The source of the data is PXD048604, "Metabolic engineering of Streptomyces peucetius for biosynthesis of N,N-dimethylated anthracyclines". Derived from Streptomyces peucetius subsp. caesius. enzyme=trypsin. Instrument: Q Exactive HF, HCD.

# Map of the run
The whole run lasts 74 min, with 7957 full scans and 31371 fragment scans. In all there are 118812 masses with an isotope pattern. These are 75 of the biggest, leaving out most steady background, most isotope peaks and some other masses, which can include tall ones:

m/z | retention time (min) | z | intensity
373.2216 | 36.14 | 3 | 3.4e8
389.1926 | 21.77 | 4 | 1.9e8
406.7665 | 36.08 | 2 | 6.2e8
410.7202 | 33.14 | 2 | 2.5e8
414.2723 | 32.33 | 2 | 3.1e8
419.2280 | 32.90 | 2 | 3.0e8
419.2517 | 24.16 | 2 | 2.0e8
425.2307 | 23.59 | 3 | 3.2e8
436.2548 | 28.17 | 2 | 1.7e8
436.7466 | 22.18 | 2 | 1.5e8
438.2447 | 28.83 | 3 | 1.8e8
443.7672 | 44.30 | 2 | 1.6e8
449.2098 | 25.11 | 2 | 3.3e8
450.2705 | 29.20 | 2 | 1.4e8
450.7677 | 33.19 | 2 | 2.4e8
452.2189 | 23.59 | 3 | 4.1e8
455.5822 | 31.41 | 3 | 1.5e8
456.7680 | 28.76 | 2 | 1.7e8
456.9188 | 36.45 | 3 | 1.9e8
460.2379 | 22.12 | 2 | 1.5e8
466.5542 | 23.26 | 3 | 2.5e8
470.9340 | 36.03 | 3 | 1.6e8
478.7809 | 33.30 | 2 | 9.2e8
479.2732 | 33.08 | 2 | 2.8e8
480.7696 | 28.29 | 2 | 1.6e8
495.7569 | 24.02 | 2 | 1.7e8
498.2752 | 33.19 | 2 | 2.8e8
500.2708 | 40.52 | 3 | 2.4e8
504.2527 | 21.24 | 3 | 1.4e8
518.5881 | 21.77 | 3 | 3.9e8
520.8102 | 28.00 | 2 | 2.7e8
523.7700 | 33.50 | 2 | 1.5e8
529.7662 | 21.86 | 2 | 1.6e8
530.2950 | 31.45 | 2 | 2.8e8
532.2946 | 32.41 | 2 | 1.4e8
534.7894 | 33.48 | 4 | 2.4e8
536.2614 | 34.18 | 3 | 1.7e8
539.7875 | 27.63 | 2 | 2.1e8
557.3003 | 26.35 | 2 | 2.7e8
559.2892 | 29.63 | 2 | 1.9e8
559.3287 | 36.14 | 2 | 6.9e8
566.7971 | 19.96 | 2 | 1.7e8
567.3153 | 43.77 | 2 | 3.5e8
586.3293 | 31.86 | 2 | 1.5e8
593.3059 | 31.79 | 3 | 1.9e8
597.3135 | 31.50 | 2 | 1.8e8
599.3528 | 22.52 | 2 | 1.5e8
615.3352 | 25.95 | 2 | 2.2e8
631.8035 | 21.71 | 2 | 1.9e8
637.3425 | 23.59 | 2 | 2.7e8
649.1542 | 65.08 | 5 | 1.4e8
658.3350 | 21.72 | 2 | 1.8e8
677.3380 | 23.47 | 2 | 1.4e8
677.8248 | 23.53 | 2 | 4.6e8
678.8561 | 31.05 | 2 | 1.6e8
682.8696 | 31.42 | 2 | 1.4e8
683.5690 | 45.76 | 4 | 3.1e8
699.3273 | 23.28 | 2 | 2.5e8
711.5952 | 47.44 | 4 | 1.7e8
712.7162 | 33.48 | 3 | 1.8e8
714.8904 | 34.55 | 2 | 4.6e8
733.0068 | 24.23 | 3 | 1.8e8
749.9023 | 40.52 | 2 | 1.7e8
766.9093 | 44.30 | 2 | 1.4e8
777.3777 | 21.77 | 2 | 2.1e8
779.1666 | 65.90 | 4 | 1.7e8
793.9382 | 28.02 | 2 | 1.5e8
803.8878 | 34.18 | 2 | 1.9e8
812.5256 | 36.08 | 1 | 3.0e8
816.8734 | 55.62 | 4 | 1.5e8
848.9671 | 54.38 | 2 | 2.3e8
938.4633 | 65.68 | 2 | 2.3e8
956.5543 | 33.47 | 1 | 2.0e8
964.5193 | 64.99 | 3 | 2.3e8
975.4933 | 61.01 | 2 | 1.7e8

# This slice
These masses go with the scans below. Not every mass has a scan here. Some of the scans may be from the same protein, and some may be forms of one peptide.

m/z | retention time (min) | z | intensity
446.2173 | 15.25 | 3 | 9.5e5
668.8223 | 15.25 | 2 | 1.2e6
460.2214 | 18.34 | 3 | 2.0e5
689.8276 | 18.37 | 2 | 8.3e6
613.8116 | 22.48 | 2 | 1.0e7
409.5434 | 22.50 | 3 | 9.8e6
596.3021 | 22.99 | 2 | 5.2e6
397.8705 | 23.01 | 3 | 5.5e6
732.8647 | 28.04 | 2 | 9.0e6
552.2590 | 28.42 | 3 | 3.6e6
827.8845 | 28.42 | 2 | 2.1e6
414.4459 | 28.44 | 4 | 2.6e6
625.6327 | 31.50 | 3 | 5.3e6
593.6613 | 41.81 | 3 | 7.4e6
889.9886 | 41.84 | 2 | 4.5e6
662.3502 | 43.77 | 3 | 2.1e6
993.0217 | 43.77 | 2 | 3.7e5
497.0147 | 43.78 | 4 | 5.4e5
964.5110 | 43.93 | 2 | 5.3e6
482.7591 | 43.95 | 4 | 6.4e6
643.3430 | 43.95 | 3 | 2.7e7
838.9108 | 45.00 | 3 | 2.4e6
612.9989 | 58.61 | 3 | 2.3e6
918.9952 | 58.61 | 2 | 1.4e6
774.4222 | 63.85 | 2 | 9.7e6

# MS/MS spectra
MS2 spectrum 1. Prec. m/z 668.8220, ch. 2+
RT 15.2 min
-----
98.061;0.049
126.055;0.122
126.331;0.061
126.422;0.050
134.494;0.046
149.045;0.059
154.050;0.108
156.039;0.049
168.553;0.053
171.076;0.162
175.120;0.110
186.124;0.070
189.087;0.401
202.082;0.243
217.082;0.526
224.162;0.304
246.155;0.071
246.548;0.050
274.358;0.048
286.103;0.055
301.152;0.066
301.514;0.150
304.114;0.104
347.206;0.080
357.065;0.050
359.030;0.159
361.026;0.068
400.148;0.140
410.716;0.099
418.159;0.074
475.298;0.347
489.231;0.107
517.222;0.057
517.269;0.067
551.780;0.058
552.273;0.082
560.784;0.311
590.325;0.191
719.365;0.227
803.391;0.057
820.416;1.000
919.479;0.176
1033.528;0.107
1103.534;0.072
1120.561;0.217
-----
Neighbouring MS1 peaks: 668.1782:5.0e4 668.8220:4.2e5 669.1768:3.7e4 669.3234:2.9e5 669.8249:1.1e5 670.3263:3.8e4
Peptide: SESNVTEDKTAR
Confidence: 99%
Peak assignments: 820.42: y(7); 217.08: b(2); 189.09: a(2); 475.30: y(4); 560.78: y(10)^2; 202.08: internal-SN; 719.37: y(6); 1120.56: y(10); 590.33: y(5); 919.48: y(8); 400.15: b(4)-18; 175.12: y(1); 1033.53: y(9); 489.23: a(5); 304.11: b(3); 410.72: y(7)^2; 552.27: y(10)-17^2; 347.21: y(3); 418.16: b(4); 1103.53: y(10)-17; 246.16: y(2); 517.27: y(9)^2; 301.15: internal-SNV; 551.78: y(10)-18^2; 803.39: y(7)-17; 517.22: b(5); 286.10: b(3)-18

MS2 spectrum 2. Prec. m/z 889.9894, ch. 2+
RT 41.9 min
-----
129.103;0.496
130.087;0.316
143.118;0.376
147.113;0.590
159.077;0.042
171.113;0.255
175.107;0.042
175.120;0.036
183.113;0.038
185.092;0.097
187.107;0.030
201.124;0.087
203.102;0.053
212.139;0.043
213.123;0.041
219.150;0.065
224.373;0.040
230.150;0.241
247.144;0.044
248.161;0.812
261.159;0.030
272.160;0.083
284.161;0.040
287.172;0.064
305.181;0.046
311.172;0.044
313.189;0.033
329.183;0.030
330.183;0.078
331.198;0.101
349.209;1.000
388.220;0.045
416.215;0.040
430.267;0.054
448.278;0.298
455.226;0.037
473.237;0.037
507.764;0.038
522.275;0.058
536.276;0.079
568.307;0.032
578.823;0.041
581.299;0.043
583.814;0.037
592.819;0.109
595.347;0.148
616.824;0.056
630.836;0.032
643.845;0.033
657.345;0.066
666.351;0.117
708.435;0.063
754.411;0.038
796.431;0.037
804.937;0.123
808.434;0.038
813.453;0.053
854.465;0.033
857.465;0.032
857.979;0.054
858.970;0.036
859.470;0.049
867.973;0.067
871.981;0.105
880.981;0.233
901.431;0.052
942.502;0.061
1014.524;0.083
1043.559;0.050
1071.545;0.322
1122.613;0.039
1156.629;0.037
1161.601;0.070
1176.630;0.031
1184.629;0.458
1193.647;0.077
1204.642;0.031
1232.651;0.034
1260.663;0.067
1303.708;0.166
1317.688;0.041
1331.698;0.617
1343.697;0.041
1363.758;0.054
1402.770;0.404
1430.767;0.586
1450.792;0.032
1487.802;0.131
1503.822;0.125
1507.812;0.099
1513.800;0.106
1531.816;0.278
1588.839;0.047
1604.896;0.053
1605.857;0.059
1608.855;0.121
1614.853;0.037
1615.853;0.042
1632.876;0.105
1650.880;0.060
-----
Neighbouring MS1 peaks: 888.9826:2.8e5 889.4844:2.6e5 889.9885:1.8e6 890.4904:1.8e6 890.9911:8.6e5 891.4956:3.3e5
Peptide: AVTGSGIAREELFVTTK
Confidence: 99%
Peak assignments: 349.21: y(3); 248.16: y(2); 1331.70: b(13); 147.11: y(1); 1430.77: b(14); 129.10: y(1)-18; 1184.63: b(12); 1402.77: a(14); 143.12: a(2); 1071.55: b(11); 130.09: y(1)-17; 448.28: y(4); 1531.82: b(15); 171.11: b(2); 230.15: y(2)-18; 880.98: precursor-18^2; 1303.71: a(13); 595.35: y(5); 1503.82: a(15); 804.94: y(15)^2; 1608.86: y(15); 666.35: b(13)^2; 592.82: b(12)^2; 1513.80: b(15)-18; 1632.88: b(16); 331.20: y(3)-18; 1507.81: y(14); 185.09: internal-TT-18; 201.12: internal-VT; 272.16: b(3); 536.28: b(11)^2; 1193.65: y(10); 219.15: internal-FV-28; 708.44: y(6); 942.50: b(10); 430.27: y(4)-18; 1363.76: y(12); 813.45: b(9); 203.10: internal-TT; 388.22: a(5); 247.14: internal-FV; 311.17: b(4)-18; 175.11: internal-TT-28; 1615.85: b(16)-18 iso1; 159.08: internal-TG; 416.22: b(5); 1122.61: y(9); 183.11: internal-VT-18; 754.41: y(14)^2; 473.24: b(6); 1614.85: b(16)-18; 455.23: b(6)-18; 583.81: b(12)-18^2; 1156.63: a(12); 796.43: b(9)-17; 854.47: y(16)^2; 1450.79: y(13); 568.31: b(7)-18; 1176.63: y(10)-17; 329.18: b(4); 261.16: internal-LF

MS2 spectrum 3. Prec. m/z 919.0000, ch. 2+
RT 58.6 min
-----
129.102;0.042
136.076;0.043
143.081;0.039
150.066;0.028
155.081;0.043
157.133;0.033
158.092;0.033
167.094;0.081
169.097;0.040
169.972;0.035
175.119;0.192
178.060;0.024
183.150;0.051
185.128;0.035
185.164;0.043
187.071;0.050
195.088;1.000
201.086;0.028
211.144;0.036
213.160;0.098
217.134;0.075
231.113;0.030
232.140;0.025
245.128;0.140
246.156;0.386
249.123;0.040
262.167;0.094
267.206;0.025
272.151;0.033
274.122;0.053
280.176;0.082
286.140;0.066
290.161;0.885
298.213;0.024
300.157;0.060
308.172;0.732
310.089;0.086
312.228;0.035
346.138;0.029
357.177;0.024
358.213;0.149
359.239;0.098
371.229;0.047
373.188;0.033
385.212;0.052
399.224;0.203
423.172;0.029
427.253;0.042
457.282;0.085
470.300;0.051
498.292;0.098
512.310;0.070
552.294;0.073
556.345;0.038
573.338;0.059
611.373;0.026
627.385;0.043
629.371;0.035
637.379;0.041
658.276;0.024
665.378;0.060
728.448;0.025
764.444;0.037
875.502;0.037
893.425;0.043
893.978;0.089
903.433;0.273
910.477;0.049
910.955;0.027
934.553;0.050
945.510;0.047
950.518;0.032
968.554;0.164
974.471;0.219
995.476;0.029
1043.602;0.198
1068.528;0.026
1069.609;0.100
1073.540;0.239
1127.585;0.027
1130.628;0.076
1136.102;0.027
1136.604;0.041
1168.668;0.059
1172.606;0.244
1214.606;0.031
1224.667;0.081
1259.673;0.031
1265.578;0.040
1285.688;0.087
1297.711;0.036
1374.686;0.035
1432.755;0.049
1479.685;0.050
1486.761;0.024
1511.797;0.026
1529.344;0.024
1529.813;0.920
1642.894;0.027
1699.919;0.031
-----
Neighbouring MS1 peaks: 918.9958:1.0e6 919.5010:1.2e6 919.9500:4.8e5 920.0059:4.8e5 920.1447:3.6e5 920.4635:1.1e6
Peptide: HGIPFIVVAPASTWDAR
Confidence: 90%
Peak assignments: 195.09: b(2); 1529.81: y(14); 290.16: b(3)-18; 308.17: b(3); 246.16: y(2); 903.43: y(8); 1172.61: y(11); 1073.54: y(10); 974.47: y(9); 175.12: y(1); 358.21: internal-IPF; 245.13: internal-PF; 213.16: internal-IV; 1285.69: y(12); 457.28: internal-PFIV; 280.18: a(3); 167.09: a(2); 217.13: internal-PF-28; 552.29: b(5); 665.38: b(6); 183.15: internal-IP-28; 187.07: internal-DA; 934.55: b(9); 1432.76: y(13); 910.48: precursor-17^2; 627.39: internal-PFIVVA; 185.16: internal-IV-28; 637.38: a(6); 169.10: internal-AP; 764.44: b(7); 211.14: internal-IP; 312.23: internal-IVV; 158.09: y(1)-17; 1699.92: y(16); 1642.89: y(15); 1511.80: y(14)-18; 357.18: internal-PAST

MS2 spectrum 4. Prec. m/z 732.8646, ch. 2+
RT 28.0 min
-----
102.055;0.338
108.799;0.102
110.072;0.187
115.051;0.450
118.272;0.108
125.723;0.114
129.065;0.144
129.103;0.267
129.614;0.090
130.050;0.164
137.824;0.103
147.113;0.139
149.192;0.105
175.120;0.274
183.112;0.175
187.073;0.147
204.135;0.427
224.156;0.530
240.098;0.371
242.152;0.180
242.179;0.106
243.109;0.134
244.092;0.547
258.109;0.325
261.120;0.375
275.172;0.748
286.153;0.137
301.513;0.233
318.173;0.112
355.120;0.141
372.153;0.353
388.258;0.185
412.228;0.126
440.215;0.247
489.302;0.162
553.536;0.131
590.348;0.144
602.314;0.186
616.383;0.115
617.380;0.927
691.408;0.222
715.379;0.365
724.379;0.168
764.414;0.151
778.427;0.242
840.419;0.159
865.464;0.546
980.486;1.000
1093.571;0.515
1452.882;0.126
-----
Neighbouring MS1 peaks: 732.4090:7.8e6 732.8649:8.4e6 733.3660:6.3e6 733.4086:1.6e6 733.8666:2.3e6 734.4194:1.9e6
Peptide: GGEQLDSSTTTLAGK
Confidence: 99%
Peak assignments: 980.49: y(10); 275.17: y(3); 244.09: b(3); 865.46: y(9); 1093.57: y(11); 115.05: b(2); 204.14: y(2); 240.10: internal-EQ-18; 372.15: b(4); 102.06: imm E; 258.11: internal-EQ; 129.10: y(1)-18; 778.43: y(8); 691.41: y(7); 602.31: y(12)-18^2; 388.26: y(4); 242.15: internal-QL; 489.30: y(5); 187.07: internal-GE; 590.35: y(6); 129.07: internal-AG; 355.12: b(4)-17; 147.11: y(1)

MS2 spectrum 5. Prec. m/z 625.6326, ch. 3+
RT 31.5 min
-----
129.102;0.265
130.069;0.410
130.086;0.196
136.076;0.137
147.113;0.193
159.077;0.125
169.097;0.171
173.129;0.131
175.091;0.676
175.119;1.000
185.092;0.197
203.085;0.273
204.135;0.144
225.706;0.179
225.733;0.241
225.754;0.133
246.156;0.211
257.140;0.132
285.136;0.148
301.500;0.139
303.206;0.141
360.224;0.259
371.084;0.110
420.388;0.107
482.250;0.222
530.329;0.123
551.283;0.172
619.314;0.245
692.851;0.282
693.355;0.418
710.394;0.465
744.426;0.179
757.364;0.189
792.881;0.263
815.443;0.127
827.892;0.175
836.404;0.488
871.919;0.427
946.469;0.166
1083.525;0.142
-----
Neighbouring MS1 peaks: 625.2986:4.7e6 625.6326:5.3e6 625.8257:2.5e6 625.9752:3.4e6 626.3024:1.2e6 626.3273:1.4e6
Peptide: MASAEFHHFEQLRDR with an M+1 precursor
Confidence: 80%
Close rivals: MASAEFHHFEQIRDR with an M+1 precursor (15%)
Mass alone cannot separate the I and L versions.
Peak assignments, assuming the first: 175.12: y(1); 175.09: a(2); 836.40: y(13)^2; 871.92: y(14)^2; 693.36: y(10)^2 iso1; 692.85: y(10)^2; 203.09: b(2); 792.88: b(13)^2; 619.31: y(9)^2; 482.25: y(7)^2; 757.36: y(11)^2; 827.89: y(13)-17^2; 946.47: y(7)-17; 285.14: internal-FH; 1083.53: y(8)-17; 257.14: internal-FH-28; 159.08: internal-AS

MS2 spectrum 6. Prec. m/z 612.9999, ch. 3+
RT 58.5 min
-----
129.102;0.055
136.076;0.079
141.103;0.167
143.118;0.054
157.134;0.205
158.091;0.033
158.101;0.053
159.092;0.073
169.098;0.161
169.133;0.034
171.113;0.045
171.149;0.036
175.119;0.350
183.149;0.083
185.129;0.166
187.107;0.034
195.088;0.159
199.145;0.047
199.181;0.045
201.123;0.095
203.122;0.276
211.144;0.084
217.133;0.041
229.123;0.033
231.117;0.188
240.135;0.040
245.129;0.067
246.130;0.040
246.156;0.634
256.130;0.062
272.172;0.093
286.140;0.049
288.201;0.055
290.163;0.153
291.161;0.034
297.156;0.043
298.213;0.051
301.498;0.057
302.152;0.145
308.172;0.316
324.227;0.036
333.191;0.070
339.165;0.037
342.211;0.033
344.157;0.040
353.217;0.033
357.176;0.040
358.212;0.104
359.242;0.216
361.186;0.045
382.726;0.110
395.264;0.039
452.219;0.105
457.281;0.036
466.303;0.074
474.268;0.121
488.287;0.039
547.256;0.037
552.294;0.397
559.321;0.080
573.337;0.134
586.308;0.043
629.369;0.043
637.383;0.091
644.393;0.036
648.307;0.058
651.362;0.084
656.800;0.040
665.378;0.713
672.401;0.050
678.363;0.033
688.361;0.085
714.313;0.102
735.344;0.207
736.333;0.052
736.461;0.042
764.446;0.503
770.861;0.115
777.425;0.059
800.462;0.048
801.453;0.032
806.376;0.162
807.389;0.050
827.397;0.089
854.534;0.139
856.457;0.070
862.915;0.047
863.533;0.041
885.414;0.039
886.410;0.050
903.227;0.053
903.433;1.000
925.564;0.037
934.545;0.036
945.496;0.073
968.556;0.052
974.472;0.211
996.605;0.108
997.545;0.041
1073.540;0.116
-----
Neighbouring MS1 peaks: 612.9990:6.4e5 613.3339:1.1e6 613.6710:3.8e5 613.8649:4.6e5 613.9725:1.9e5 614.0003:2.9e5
Same neutral mass as scan 3, in a different charge state and at about the same time. The peaks in common include that scan's b(6), b(7), b(9), y(1), y(2), y(8), y(9) and y(10).
Peptide: HGIPFIVVAPASTWDAR
Confidence: 99%
Peak assignments: 903.43: y(8); 665.38: b(6); 246.16: y(2); 764.45: b(7); 552.29: b(5); 175.12: y(1); 308.17: b(3); 974.47: y(9); 735.34: y(6); 141.10: internal-AP-28; 806.38: y(7); 169.10: internal-AP; 195.09: b(2); 290.16: b(3)-18; 1073.54: y(10); 382.73: b(7)^2; 452.22: y(8)^2; 358.21: internal-IPF; 637.38: a(6); 211.14: internal-IP; 183.15: internal-IP-28; 159.09: imm W; 333.19: b(6)^2; 245.13: internal-PF; 256.13: internal-PAS; 648.31: y(5); 143.12: internal-GI-28; 886.41: y(8)-17; 199.15: internal-VV; 361.19: y(3); 171.11: internal-GI; 217.13: internal-PF-28; 344.16: y(3)-17; 240.14: internal-APA; 357.18: internal-PAST; 171.15: internal-VV-28; 934.55: b(9); 457.28: internal-PFIV; 158.09: y(1)-17

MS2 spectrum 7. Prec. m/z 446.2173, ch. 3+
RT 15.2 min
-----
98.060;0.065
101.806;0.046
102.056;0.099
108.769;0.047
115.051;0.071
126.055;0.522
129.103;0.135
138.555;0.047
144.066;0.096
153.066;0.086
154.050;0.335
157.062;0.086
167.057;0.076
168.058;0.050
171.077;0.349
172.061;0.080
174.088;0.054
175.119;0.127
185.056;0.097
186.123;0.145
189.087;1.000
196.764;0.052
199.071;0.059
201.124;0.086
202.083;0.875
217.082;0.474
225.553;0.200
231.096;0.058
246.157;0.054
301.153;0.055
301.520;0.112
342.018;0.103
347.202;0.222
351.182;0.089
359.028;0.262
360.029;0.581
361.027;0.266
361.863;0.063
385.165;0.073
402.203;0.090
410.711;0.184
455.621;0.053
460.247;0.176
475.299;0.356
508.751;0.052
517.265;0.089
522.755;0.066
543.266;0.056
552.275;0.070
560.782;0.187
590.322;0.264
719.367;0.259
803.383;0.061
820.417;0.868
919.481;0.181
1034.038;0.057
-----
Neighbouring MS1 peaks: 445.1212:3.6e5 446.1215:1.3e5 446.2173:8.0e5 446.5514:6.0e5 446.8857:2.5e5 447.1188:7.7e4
Same neutral mass as scan 1, at another charge and at about the same time. The peaks in common include scan 1's y(4), y(5), y(6), y(7), y(7)^2, y(8), y(9)^2 and y(10)^2.
Peptide: SESNVTEDKTAR
Confidence: 99%
Peak assignments: 189.09: a(2); 202.08: internal-SN; 820.42: y(7); 217.08: b(2); 475.30: y(4); 590.32: y(5); 719.37: y(6); 347.20: y(3); 560.78: y(10)^2; 410.71: y(7)^2; 919.48: y(8); 460.25: y(8)^2; 175.12: y(1); 102.06: imm E; 402.20: y(7)-17^2; 351.18: y(6)-18^2; 517.27: y(9)^2; 201.12: internal-VT; 552.28: y(10)-17^2; 803.38: y(7)-17; 199.07: b(2)-18; 231.10: internal-TE; 301.15: internal-SNV; 246.16: y(2); 174.09: internal-SN-28; 508.75: y(9)-17^2

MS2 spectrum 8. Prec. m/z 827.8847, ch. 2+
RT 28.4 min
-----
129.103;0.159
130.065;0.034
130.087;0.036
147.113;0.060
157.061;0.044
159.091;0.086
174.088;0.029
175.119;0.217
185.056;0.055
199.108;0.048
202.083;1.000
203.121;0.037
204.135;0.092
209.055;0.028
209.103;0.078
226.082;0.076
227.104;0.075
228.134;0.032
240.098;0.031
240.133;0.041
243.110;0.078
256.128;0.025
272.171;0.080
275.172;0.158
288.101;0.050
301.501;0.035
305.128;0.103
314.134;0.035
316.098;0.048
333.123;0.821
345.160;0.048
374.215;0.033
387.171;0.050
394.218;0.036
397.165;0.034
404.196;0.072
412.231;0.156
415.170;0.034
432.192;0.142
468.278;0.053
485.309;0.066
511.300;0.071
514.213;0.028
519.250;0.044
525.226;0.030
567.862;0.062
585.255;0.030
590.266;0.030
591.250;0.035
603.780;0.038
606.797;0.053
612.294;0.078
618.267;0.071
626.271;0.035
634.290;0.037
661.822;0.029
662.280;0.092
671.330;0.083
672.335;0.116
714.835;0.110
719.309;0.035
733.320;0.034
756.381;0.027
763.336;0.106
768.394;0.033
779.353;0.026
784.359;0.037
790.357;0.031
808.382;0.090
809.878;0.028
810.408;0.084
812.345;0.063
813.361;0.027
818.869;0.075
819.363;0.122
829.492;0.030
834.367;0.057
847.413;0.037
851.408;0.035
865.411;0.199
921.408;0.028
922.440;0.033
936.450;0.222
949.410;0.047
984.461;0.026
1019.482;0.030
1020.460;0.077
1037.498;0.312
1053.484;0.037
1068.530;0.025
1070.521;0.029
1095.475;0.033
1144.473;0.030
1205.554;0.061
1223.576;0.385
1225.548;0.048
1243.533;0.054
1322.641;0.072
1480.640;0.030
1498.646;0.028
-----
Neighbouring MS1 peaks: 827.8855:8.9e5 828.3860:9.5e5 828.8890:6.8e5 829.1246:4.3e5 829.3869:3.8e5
Peptide: SNMVWTAGHC(cam)VHAGK
Confidence: 99%
Protein: Secreted protein (OGH68_27665, A0ABY6ICZ8)
Peak assignments: 202.08: b(2); 333.12: b(3); 1223.58: y(11); 1037.50: y(10); 936.45: y(9); 865.41: y(8); 129.10: y(1)-18; 275.17: y(3); 412.23: y(4); 432.19: b(4); 819.36: precursor-17^2; 305.13: a(3); 204.14: y(2); 808.38: y(7); 159.09: imm W; 671.33: y(6); 209.10: internal-HA; 612.29: y(11)^2; 1020.46: y(10)-17; 818.87: precursor-18^2; 1322.64: y(12); 404.20: a(4); 511.30: y(5); 618.27: b(5); 1205.55: y(11)-18; 147.11: y(1); 185.06: b(2)-17; 1243.53: b(11); 345.16: internal-NMV; 316.10: b(3)-17; 519.25: y(10)^2; 603.78: y(11)-17^2; 784.36: y(14)^2; 130.09: y(1)-17; 394.22: y(4)-18; 397.17: internal-HC(cam)V; 415.17: b(4)-17; 790.36: b(7); 1019.48: y(10)-18; 1144.47: b(10); 174.09: a(2); 661.82: y(12)^2

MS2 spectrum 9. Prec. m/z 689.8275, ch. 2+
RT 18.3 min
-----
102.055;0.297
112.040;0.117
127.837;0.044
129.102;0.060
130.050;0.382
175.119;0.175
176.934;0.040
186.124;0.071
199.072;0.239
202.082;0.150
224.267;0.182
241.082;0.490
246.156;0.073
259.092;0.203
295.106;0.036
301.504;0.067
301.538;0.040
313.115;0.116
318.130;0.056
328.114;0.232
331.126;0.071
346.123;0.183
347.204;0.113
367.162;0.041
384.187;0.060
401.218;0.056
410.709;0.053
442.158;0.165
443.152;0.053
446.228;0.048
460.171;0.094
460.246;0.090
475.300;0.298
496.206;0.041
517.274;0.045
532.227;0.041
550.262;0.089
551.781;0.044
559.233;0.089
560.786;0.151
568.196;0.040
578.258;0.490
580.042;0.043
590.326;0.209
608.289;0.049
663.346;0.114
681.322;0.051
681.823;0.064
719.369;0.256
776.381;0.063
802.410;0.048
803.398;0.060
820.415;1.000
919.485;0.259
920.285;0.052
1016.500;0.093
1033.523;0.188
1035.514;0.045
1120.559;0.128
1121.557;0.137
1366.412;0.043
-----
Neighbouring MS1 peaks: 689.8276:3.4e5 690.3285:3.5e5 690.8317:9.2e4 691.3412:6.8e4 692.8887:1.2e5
Against scan 7, the neutral mass is about 42.01 Da heavier. The peaks in common include that scan's y(4), y(5), y(6), y(7), y(7)^2, y(8), y(8)^2 and y(10)^2. Shifted by that mass: scan 7's b(2) to 259.09.
Peptide: (ac)-SESNVTEDKTAR
Confidence: 99%
Peak assignments: 820.42: y(7); 241.08: b(2)-18; 130.05: b(1); 475.30: y(4); 102.06: a(1); 919.49: y(8); 719.37: y(6); 328.11: b(3)-18; 590.33: y(5); 259.09: b(2); 1033.52: y(9); 346.12: b(3); 175.12: y(1); 442.16: b(4)-18; 560.79: y(10)^2; 202.08: internal-SN; 1121.56: y(10) iso1; 1120.56: y(10); 313.12: internal-ESN-18; 347.20: y(3); 460.17: b(4); 1016.50: y(9)-17; 460.25: y(8)^2; 559.23: b(5); 246.16: y(2); 331.13: internal-ESN; 318.13: a(3); 410.71: y(7)^2; 802.41: y(7)-18; 551.78: y(10)-18^2

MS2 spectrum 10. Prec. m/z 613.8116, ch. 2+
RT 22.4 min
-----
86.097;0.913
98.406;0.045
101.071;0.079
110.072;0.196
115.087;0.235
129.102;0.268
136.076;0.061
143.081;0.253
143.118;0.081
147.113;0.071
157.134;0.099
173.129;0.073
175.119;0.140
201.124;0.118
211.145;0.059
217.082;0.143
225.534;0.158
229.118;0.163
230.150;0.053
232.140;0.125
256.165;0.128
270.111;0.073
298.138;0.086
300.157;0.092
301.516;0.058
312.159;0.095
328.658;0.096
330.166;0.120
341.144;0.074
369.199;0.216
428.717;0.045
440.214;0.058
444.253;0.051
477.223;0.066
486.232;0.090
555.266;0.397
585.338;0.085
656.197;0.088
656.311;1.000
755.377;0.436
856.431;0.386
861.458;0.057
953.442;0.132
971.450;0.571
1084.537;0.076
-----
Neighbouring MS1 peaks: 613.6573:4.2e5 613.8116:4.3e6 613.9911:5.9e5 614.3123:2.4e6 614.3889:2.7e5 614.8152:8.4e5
Peptide: AAIDTVTGEHGR
Confidence: 99%
Peak assignments: 656.31: y(6); 86.10: imm L/I; 971.45: y(9); 755.38: y(7); 555.27: y(5); 856.43: y(8); 143.08: b(2); 115.09: a(2); 369.20: y(3); 110.07: imm H; 229.12: internal-ID; 217.08: internal-DT; 175.12: y(1); 953.44: y(9)-18; 256.17: b(3); 232.14: y(2); 330.17: internal-IDT; 201.12: internal-TV; 328.66: y(6)^2; 300.16: internal-AID; 486.23: y(9)^2; 1084.54: y(10); 173.13: internal-TV-28; 477.22: y(9)-18^2; 428.72: y(8)^2

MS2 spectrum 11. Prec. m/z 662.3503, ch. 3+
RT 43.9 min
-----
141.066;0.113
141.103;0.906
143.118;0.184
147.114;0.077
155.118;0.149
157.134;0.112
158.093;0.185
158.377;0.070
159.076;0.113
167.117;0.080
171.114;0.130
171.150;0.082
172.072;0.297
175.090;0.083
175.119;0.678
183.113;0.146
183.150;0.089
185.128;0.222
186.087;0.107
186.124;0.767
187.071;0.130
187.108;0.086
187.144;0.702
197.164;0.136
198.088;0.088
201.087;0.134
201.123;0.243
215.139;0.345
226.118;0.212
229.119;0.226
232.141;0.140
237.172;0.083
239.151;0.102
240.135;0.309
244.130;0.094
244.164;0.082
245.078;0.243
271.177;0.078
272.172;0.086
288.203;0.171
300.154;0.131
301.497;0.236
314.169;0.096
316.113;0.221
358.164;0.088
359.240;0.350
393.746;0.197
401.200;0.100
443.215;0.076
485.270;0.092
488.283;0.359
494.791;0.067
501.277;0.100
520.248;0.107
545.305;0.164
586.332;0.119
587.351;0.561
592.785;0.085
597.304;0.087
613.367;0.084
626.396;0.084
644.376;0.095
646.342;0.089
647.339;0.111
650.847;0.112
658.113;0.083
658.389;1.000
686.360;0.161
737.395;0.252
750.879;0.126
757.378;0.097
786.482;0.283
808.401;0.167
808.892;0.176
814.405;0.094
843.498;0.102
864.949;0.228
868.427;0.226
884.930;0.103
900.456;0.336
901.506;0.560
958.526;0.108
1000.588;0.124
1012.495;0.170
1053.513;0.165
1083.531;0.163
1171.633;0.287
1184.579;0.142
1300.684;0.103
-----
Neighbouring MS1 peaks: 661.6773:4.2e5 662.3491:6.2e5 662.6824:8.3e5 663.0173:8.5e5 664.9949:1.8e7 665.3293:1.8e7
Peptide: (cam)-KALDEAEGNVDKAVEALR
Confidence: 85%
Close rivals: K(cam)ALDEAEGNVDKAVEALR (5%)
The fragments leave the site open.
Peak assignments, assuming the first: 658.39: y(6); 186.12: b(1); 175.12: y(1); 587.35: y(5); 901.51: y(8); 488.28: y(4); 359.24: y(3); 900.46: y(17)^2; 240.14: b(2)-17; 172.07: internal-GN; 1171.63: y(11); 786.48: y(7); 201.12: internal-LD-28; 245.08: internal-DE; 864.95: y(16)^2; 229.12: internal-LD; 185.13: internal-AL; 316.11: internal-DEA; 393.75: y(7)^2; 158.09: y(1)-17; 143.12: internal-AV-28; 288.20: y(2); 808.40: y(15)^2; 686.36: y(13)^2; 201.09: internal-EA; 300.15: internal-ALD; 171.11: internal-AV; 187.07: internal-EG; 750.88: y(14)^2; 1000.59: y(9); 586.33: y(11)^2; 159.08: internal-EG-28; 157.13: internal-AL-28; 650.85: y(12)^2; 1300.68: y(12); 239.15: b(2)-18; 314.17: internal-EAL; 244.13: internal-DK; 814.41: b(7); 485.27: b(4); 271.18: y(2)-17

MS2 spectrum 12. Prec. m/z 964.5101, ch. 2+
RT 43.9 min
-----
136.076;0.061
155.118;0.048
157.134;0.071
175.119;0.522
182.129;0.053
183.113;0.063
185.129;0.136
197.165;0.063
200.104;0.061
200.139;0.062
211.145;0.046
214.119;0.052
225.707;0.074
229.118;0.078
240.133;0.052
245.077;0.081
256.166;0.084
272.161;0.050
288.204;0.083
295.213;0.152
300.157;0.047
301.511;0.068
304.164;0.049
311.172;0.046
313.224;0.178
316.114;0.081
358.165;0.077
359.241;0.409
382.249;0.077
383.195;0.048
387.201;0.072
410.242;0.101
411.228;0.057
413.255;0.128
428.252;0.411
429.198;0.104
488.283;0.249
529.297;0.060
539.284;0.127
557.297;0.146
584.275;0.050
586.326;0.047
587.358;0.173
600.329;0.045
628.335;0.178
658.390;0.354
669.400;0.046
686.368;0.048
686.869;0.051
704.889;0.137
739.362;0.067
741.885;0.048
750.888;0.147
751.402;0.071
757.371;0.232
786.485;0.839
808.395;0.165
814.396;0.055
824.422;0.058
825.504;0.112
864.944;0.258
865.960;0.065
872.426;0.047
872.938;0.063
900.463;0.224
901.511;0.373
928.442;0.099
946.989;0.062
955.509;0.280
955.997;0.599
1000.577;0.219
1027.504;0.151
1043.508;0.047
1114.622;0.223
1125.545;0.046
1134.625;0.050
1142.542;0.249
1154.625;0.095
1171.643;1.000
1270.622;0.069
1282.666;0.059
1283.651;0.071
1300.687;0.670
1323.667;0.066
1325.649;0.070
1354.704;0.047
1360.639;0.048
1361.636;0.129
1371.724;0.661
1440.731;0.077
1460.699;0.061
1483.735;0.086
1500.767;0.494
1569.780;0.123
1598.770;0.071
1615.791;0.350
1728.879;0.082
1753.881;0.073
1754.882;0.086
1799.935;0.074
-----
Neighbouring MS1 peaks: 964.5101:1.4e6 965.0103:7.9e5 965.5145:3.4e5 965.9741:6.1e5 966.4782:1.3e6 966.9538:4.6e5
Against scan 11, this peptide measures about 57.02 Da lighter. Shared peaks include scan 11's y(11), y(11)^2, y(12), y(13)^2, y(14)^2, y(15)^2, y(16)^2 and y(17)^2. Moved by the same mass: that scan's b(4) to 428.25, b(7) to 757.37.
Peptide: KALDEAEGNVDKAVEALR
Confidence: 99%
Peak assignments: 1171.64: y(11); 786.49: y(7); 1300.69: y(12); 1371.72: y(13); 956.00: precursor-17^2; 175.12: y(1); 1500.77: y(14); 428.25: b(4); 359.24: y(3); 901.51: y(8); 658.39: y(6); 1615.79: y(15); 955.51: precursor-18^2; 864.94: y(16)^2; 1142.54: b(11); 488.28: y(4); 757.37: b(7); 900.46: y(17)^2; 1114.62: y(10); 1000.58: y(9); 313.22: b(3); 628.34: b(6); 587.36: y(5); 808.40: y(15)^2; 295.21: b(3)-18; 1027.50: b(10); 750.89: y(14)^2; 557.30: b(5); 185.13: internal-AL; 539.28: b(5)-18; 1569.78: b(15); 429.20: internal-ALDE; 410.24: b(4)-18; 928.44: b(9); 1154.63: y(11)-17; 1483.74: y(14)-17; 288.20: y(2); 1728.88: y(16); 245.08: internal-DE; 316.11: internal-DEA; 229.12: internal-LD; 358.17: internal-LDE; 1440.73: b(14); 157.13: internal-AL-28; 1598.77: y(15)-17; 1283.65: y(12)-17; 1270.62: b(12); 739.36: b(7)-18; 1323.67: b(13)-18; 183.11: b(2)-17; 200.14: b(2); 529.30: a(5); 1282.67: y(12)-18; 411.23: b(4)-17; 814.40: b(8); 182.13: b(2)-18; 214.12: internal-NV; 686.87: y(13)^2 iso1; 686.37: y(13)^2; 741.89: y(14)-18^2; 300.16: internal-ALD; 1354.70: y(13)-17; 586.33: y(11)^2

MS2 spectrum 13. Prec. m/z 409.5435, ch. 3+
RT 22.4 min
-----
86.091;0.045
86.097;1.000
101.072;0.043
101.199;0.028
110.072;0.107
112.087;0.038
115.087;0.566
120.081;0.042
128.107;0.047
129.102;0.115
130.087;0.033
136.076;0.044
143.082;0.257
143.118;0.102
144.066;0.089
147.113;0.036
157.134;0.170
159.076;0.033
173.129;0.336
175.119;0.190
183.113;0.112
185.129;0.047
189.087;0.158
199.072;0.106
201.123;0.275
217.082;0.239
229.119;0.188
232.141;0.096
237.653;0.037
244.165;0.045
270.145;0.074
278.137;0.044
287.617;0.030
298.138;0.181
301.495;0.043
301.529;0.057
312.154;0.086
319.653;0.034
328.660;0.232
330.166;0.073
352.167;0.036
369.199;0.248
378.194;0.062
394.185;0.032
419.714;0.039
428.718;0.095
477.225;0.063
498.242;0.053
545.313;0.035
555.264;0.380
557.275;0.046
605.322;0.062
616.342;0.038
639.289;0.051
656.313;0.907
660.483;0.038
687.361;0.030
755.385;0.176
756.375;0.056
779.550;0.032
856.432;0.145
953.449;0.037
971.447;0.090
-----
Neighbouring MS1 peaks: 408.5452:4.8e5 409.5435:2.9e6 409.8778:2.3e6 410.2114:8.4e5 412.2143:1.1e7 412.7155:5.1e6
Same neutral mass as scan 10, at another charge and at about the same time. Recurring here: scan 10's y(3), y(5), y(6), y(6)^2, y(7), y(8), y(8)^2 and y(9).
Peptide: AAIDTVTGEHGR
Confidence: 99%
Peak assignments: 86.10: imm L/I; 656.31: y(6); 115.09: a(2); 555.26: y(5); 173.13: internal-TV-28; 201.12: internal-TV; 143.08: b(2); 369.20: y(3); 217.08: internal-DT; 328.66: y(6)^2; 175.12: y(1); 229.12: internal-ID; 755.39: y(7); 157.13: internal-AI-28; 189.09: internal-DT-28; 856.43: y(8); 183.11: internal-TV-18; 110.07: imm H; 199.07: internal-DT-18; 232.14: y(2); 428.72: y(8)^2; 971.45: y(9); 312.15: internal-IDT-18; 330.17: internal-IDT; 477.23: y(9)-18^2; 378.19: y(7)^2; 498.24: y(4); 639.29: y(6)-17; 185.13: internal-AI; 278.14: y(5)^2; 419.71: y(8)-18^2; 112.09: imm R-17; 953.45: y(9)-18; 319.65: y(6)-18^2; 159.08: internal-TG

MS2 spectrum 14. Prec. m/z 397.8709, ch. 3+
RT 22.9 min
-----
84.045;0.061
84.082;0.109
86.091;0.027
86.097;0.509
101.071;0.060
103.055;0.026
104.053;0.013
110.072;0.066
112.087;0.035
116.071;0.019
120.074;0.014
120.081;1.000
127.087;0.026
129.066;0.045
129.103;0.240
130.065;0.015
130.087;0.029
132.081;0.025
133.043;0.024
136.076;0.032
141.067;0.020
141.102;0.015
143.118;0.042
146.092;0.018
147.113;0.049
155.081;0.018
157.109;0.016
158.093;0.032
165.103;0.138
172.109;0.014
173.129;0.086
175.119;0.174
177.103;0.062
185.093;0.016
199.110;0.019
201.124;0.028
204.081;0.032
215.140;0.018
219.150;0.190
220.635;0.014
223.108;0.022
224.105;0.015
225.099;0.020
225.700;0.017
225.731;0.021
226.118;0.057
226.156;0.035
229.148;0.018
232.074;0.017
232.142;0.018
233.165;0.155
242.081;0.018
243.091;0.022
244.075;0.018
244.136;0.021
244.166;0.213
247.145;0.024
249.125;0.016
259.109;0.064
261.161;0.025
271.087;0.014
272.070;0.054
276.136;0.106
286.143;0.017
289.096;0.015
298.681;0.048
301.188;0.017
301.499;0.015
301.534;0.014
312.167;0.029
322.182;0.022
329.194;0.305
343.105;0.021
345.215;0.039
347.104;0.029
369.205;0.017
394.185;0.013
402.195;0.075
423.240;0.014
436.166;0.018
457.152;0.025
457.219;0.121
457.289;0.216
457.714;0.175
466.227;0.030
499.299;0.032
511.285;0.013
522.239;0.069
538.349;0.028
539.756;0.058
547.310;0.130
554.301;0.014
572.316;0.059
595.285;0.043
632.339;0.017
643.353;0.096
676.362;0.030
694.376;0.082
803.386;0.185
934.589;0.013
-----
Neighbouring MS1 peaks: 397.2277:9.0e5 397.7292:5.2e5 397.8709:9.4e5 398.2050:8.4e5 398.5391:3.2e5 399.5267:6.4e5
Peptide: LFQC(cam)ADKPGR
Confidence: 99%
Protein: Secreted protein (OGH68_27665, A0ABY6ICZ8)
Peak assignments: 120.08: imm F; 86.10: imm L/I; 329.19: y(3); 457.29: y(4); 803.39: y(7); 457.71: y(8)-17^2; 175.12: y(1); 233.17: a(2); 165.10: y(3)^2; 457.22: y(8)-18^2; 84.08: imm K-17; 276.14: internal-FQ; 643.35: y(6); 402.20: y(7)^2; 84.05: imm Q-17; 101.07: imm Q; 572.32: y(5); 539.76: y(9)^2; 112.09: imm R-17; 226.16: internal-KP; 204.08: internal-C(cam)A-28; 158.09: y(1)-17; 466.23: y(8)^2; 312.17: y(3)-17; 347.10: internal-C(cam)AD; 127.09: internal-PG-28; 261.16: b(2); 133.04: imm C(cam); 322.18: y(6)^2; 155.08: internal-PG; 232.14: y(2); 229.15: y(4)^2; 436.17: internal-FQC(cam); 232.07: internal-C(cam)A; 157.11: y(1)-18; 289.10: internal-QC(cam); 554.30: y(5)-18; 220.64: y(4)-17^2

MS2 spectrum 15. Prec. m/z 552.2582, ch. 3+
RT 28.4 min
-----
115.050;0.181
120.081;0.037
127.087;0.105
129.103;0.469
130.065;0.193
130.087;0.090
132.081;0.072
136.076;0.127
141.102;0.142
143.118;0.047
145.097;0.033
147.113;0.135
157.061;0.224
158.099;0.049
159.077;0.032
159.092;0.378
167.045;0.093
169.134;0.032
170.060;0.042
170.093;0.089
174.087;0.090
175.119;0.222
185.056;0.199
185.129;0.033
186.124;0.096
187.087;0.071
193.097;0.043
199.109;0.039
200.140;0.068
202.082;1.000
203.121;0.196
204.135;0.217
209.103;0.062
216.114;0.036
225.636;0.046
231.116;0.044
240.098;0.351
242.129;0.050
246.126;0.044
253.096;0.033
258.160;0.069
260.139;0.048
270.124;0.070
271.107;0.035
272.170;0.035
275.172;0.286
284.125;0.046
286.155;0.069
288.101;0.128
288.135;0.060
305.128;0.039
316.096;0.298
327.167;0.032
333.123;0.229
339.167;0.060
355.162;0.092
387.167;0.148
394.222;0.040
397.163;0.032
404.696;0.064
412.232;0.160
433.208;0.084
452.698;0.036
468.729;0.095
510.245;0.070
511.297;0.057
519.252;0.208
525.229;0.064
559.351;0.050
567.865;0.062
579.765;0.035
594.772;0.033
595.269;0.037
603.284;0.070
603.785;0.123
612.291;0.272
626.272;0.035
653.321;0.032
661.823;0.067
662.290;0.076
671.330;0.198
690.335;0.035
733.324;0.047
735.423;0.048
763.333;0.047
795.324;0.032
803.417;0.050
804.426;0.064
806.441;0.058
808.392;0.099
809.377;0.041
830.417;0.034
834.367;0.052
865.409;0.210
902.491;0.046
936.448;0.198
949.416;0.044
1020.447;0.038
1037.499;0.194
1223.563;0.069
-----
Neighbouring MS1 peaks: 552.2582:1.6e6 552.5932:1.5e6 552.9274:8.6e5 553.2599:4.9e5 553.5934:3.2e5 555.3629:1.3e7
The same neutral mass as scan 8, at another charge and at about the same time. Shared peaks include scan 8's y(7), y(8), y(9), y(10), y(10)^2, y(11), y(11)^2 and y(12)^2.
Peptide: SNMVWTAGHC(cam)VHAGK
Confidence: 99%
Protein: Secreted protein (OGH68_27665, A0ABY6ICZ8)
Peak assignments: 202.08: b(2); 129.10: y(1)-18; 159.09: imm W; 316.10: b(3)-17; 275.17: y(3); 612.29: y(11)^2; 333.12: b(3); 204.14: y(2); 865.41: y(8); 519.25: y(10)^2; 185.06: b(2)-17; 671.33: y(6); 936.45: y(9); 203.12: internal-MV-28; 1037.50: y(10); 412.23: y(4); 147.11: y(1); 603.79: y(11)-17^2; 808.39: y(7); 186.12: y(2)-18; 468.73: y(9)^2; 174.09: a(2); 130.09: y(1)-17; 433.21: y(8)^2; 270.12: internal-WT-18; 603.28: y(11)-18^2; 510.25: y(10)-18^2; 1223.56: y(11); 286.16: internal-VW; 258.16: internal-VW-28; 661.82: y(12)^2; 404.70: y(7)^2; 209.10: internal-HA; 288.14: internal-WT; 511.30: y(5); 260.14: internal-WT-28; 231.12: internal-MV; 394.22: y(4)-18; 305.13: a(3); 397.16: internal-HC(cam)V

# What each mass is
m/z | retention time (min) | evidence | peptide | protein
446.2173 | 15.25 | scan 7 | SESNVTEDKTAR | -
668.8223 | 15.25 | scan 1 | SESNVTEDKTAR | -
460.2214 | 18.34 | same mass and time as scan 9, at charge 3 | (ac)-SESNVTEDKTAR | -
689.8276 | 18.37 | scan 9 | (ac)-SESNVTEDKTAR | -
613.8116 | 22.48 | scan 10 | AAIDTVTGEHGR | -
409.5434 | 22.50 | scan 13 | AAIDTVTGEHGR | -
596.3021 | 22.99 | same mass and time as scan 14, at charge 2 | LFQC(cam)ADKPGR | Secreted protein (A0ABY6ICZ8)
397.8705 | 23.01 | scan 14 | LFQC(cam)ADKPGR | Secreted protein (A0ABY6ICZ8)
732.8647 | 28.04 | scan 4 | GGEQLDSSTTTLAGK | -
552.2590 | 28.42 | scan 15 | SNMVWTAGHC(cam)VHAGK | Secreted protein (A0ABY6ICZ8)
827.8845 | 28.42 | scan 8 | SNMVWTAGHC(cam)VHAGK | Secreted protein (A0ABY6ICZ8)
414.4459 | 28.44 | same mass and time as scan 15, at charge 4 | SNMVWTAGHC(cam)VHAGK | Secreted protein (A0ABY6ICZ8)
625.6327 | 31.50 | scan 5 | MASAEFHHFEQLRDR with an M+1 precursor (I or L uncertain) | -
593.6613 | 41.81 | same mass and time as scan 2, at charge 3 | AVTGSGIAREELFVTTK | -
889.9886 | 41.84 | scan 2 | AVTGSGIAREELFVTTK | -
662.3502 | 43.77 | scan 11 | (cam)-KALDEAEGNVDKAVEALR (site uncertain) | -
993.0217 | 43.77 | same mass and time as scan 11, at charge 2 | (cam)-KALDEAEGNVDKAVEALR (site uncertain) | -
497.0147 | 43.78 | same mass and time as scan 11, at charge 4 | (cam)-KALDEAEGNVDKAVEALR (site uncertain) | -
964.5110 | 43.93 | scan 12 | KALDEAEGNVDKAVEALR | -
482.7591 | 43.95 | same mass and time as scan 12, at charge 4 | KALDEAEGNVDKAVEALR | -
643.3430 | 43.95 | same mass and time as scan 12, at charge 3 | KALDEAEGNVDKAVEALR | -
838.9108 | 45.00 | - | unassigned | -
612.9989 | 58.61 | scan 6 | HGIPFIVVAPASTWDAR | -
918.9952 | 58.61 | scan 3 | HGIPFIVVAPASTWDAR | -
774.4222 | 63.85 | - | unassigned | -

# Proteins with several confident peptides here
- Scans 8, 14 and 15: 2 peptides of Secreted protein (OGH68_27665, A0ABY6ICZ8). These scans cover residues 174-188 and 308-317 of its 391 residues.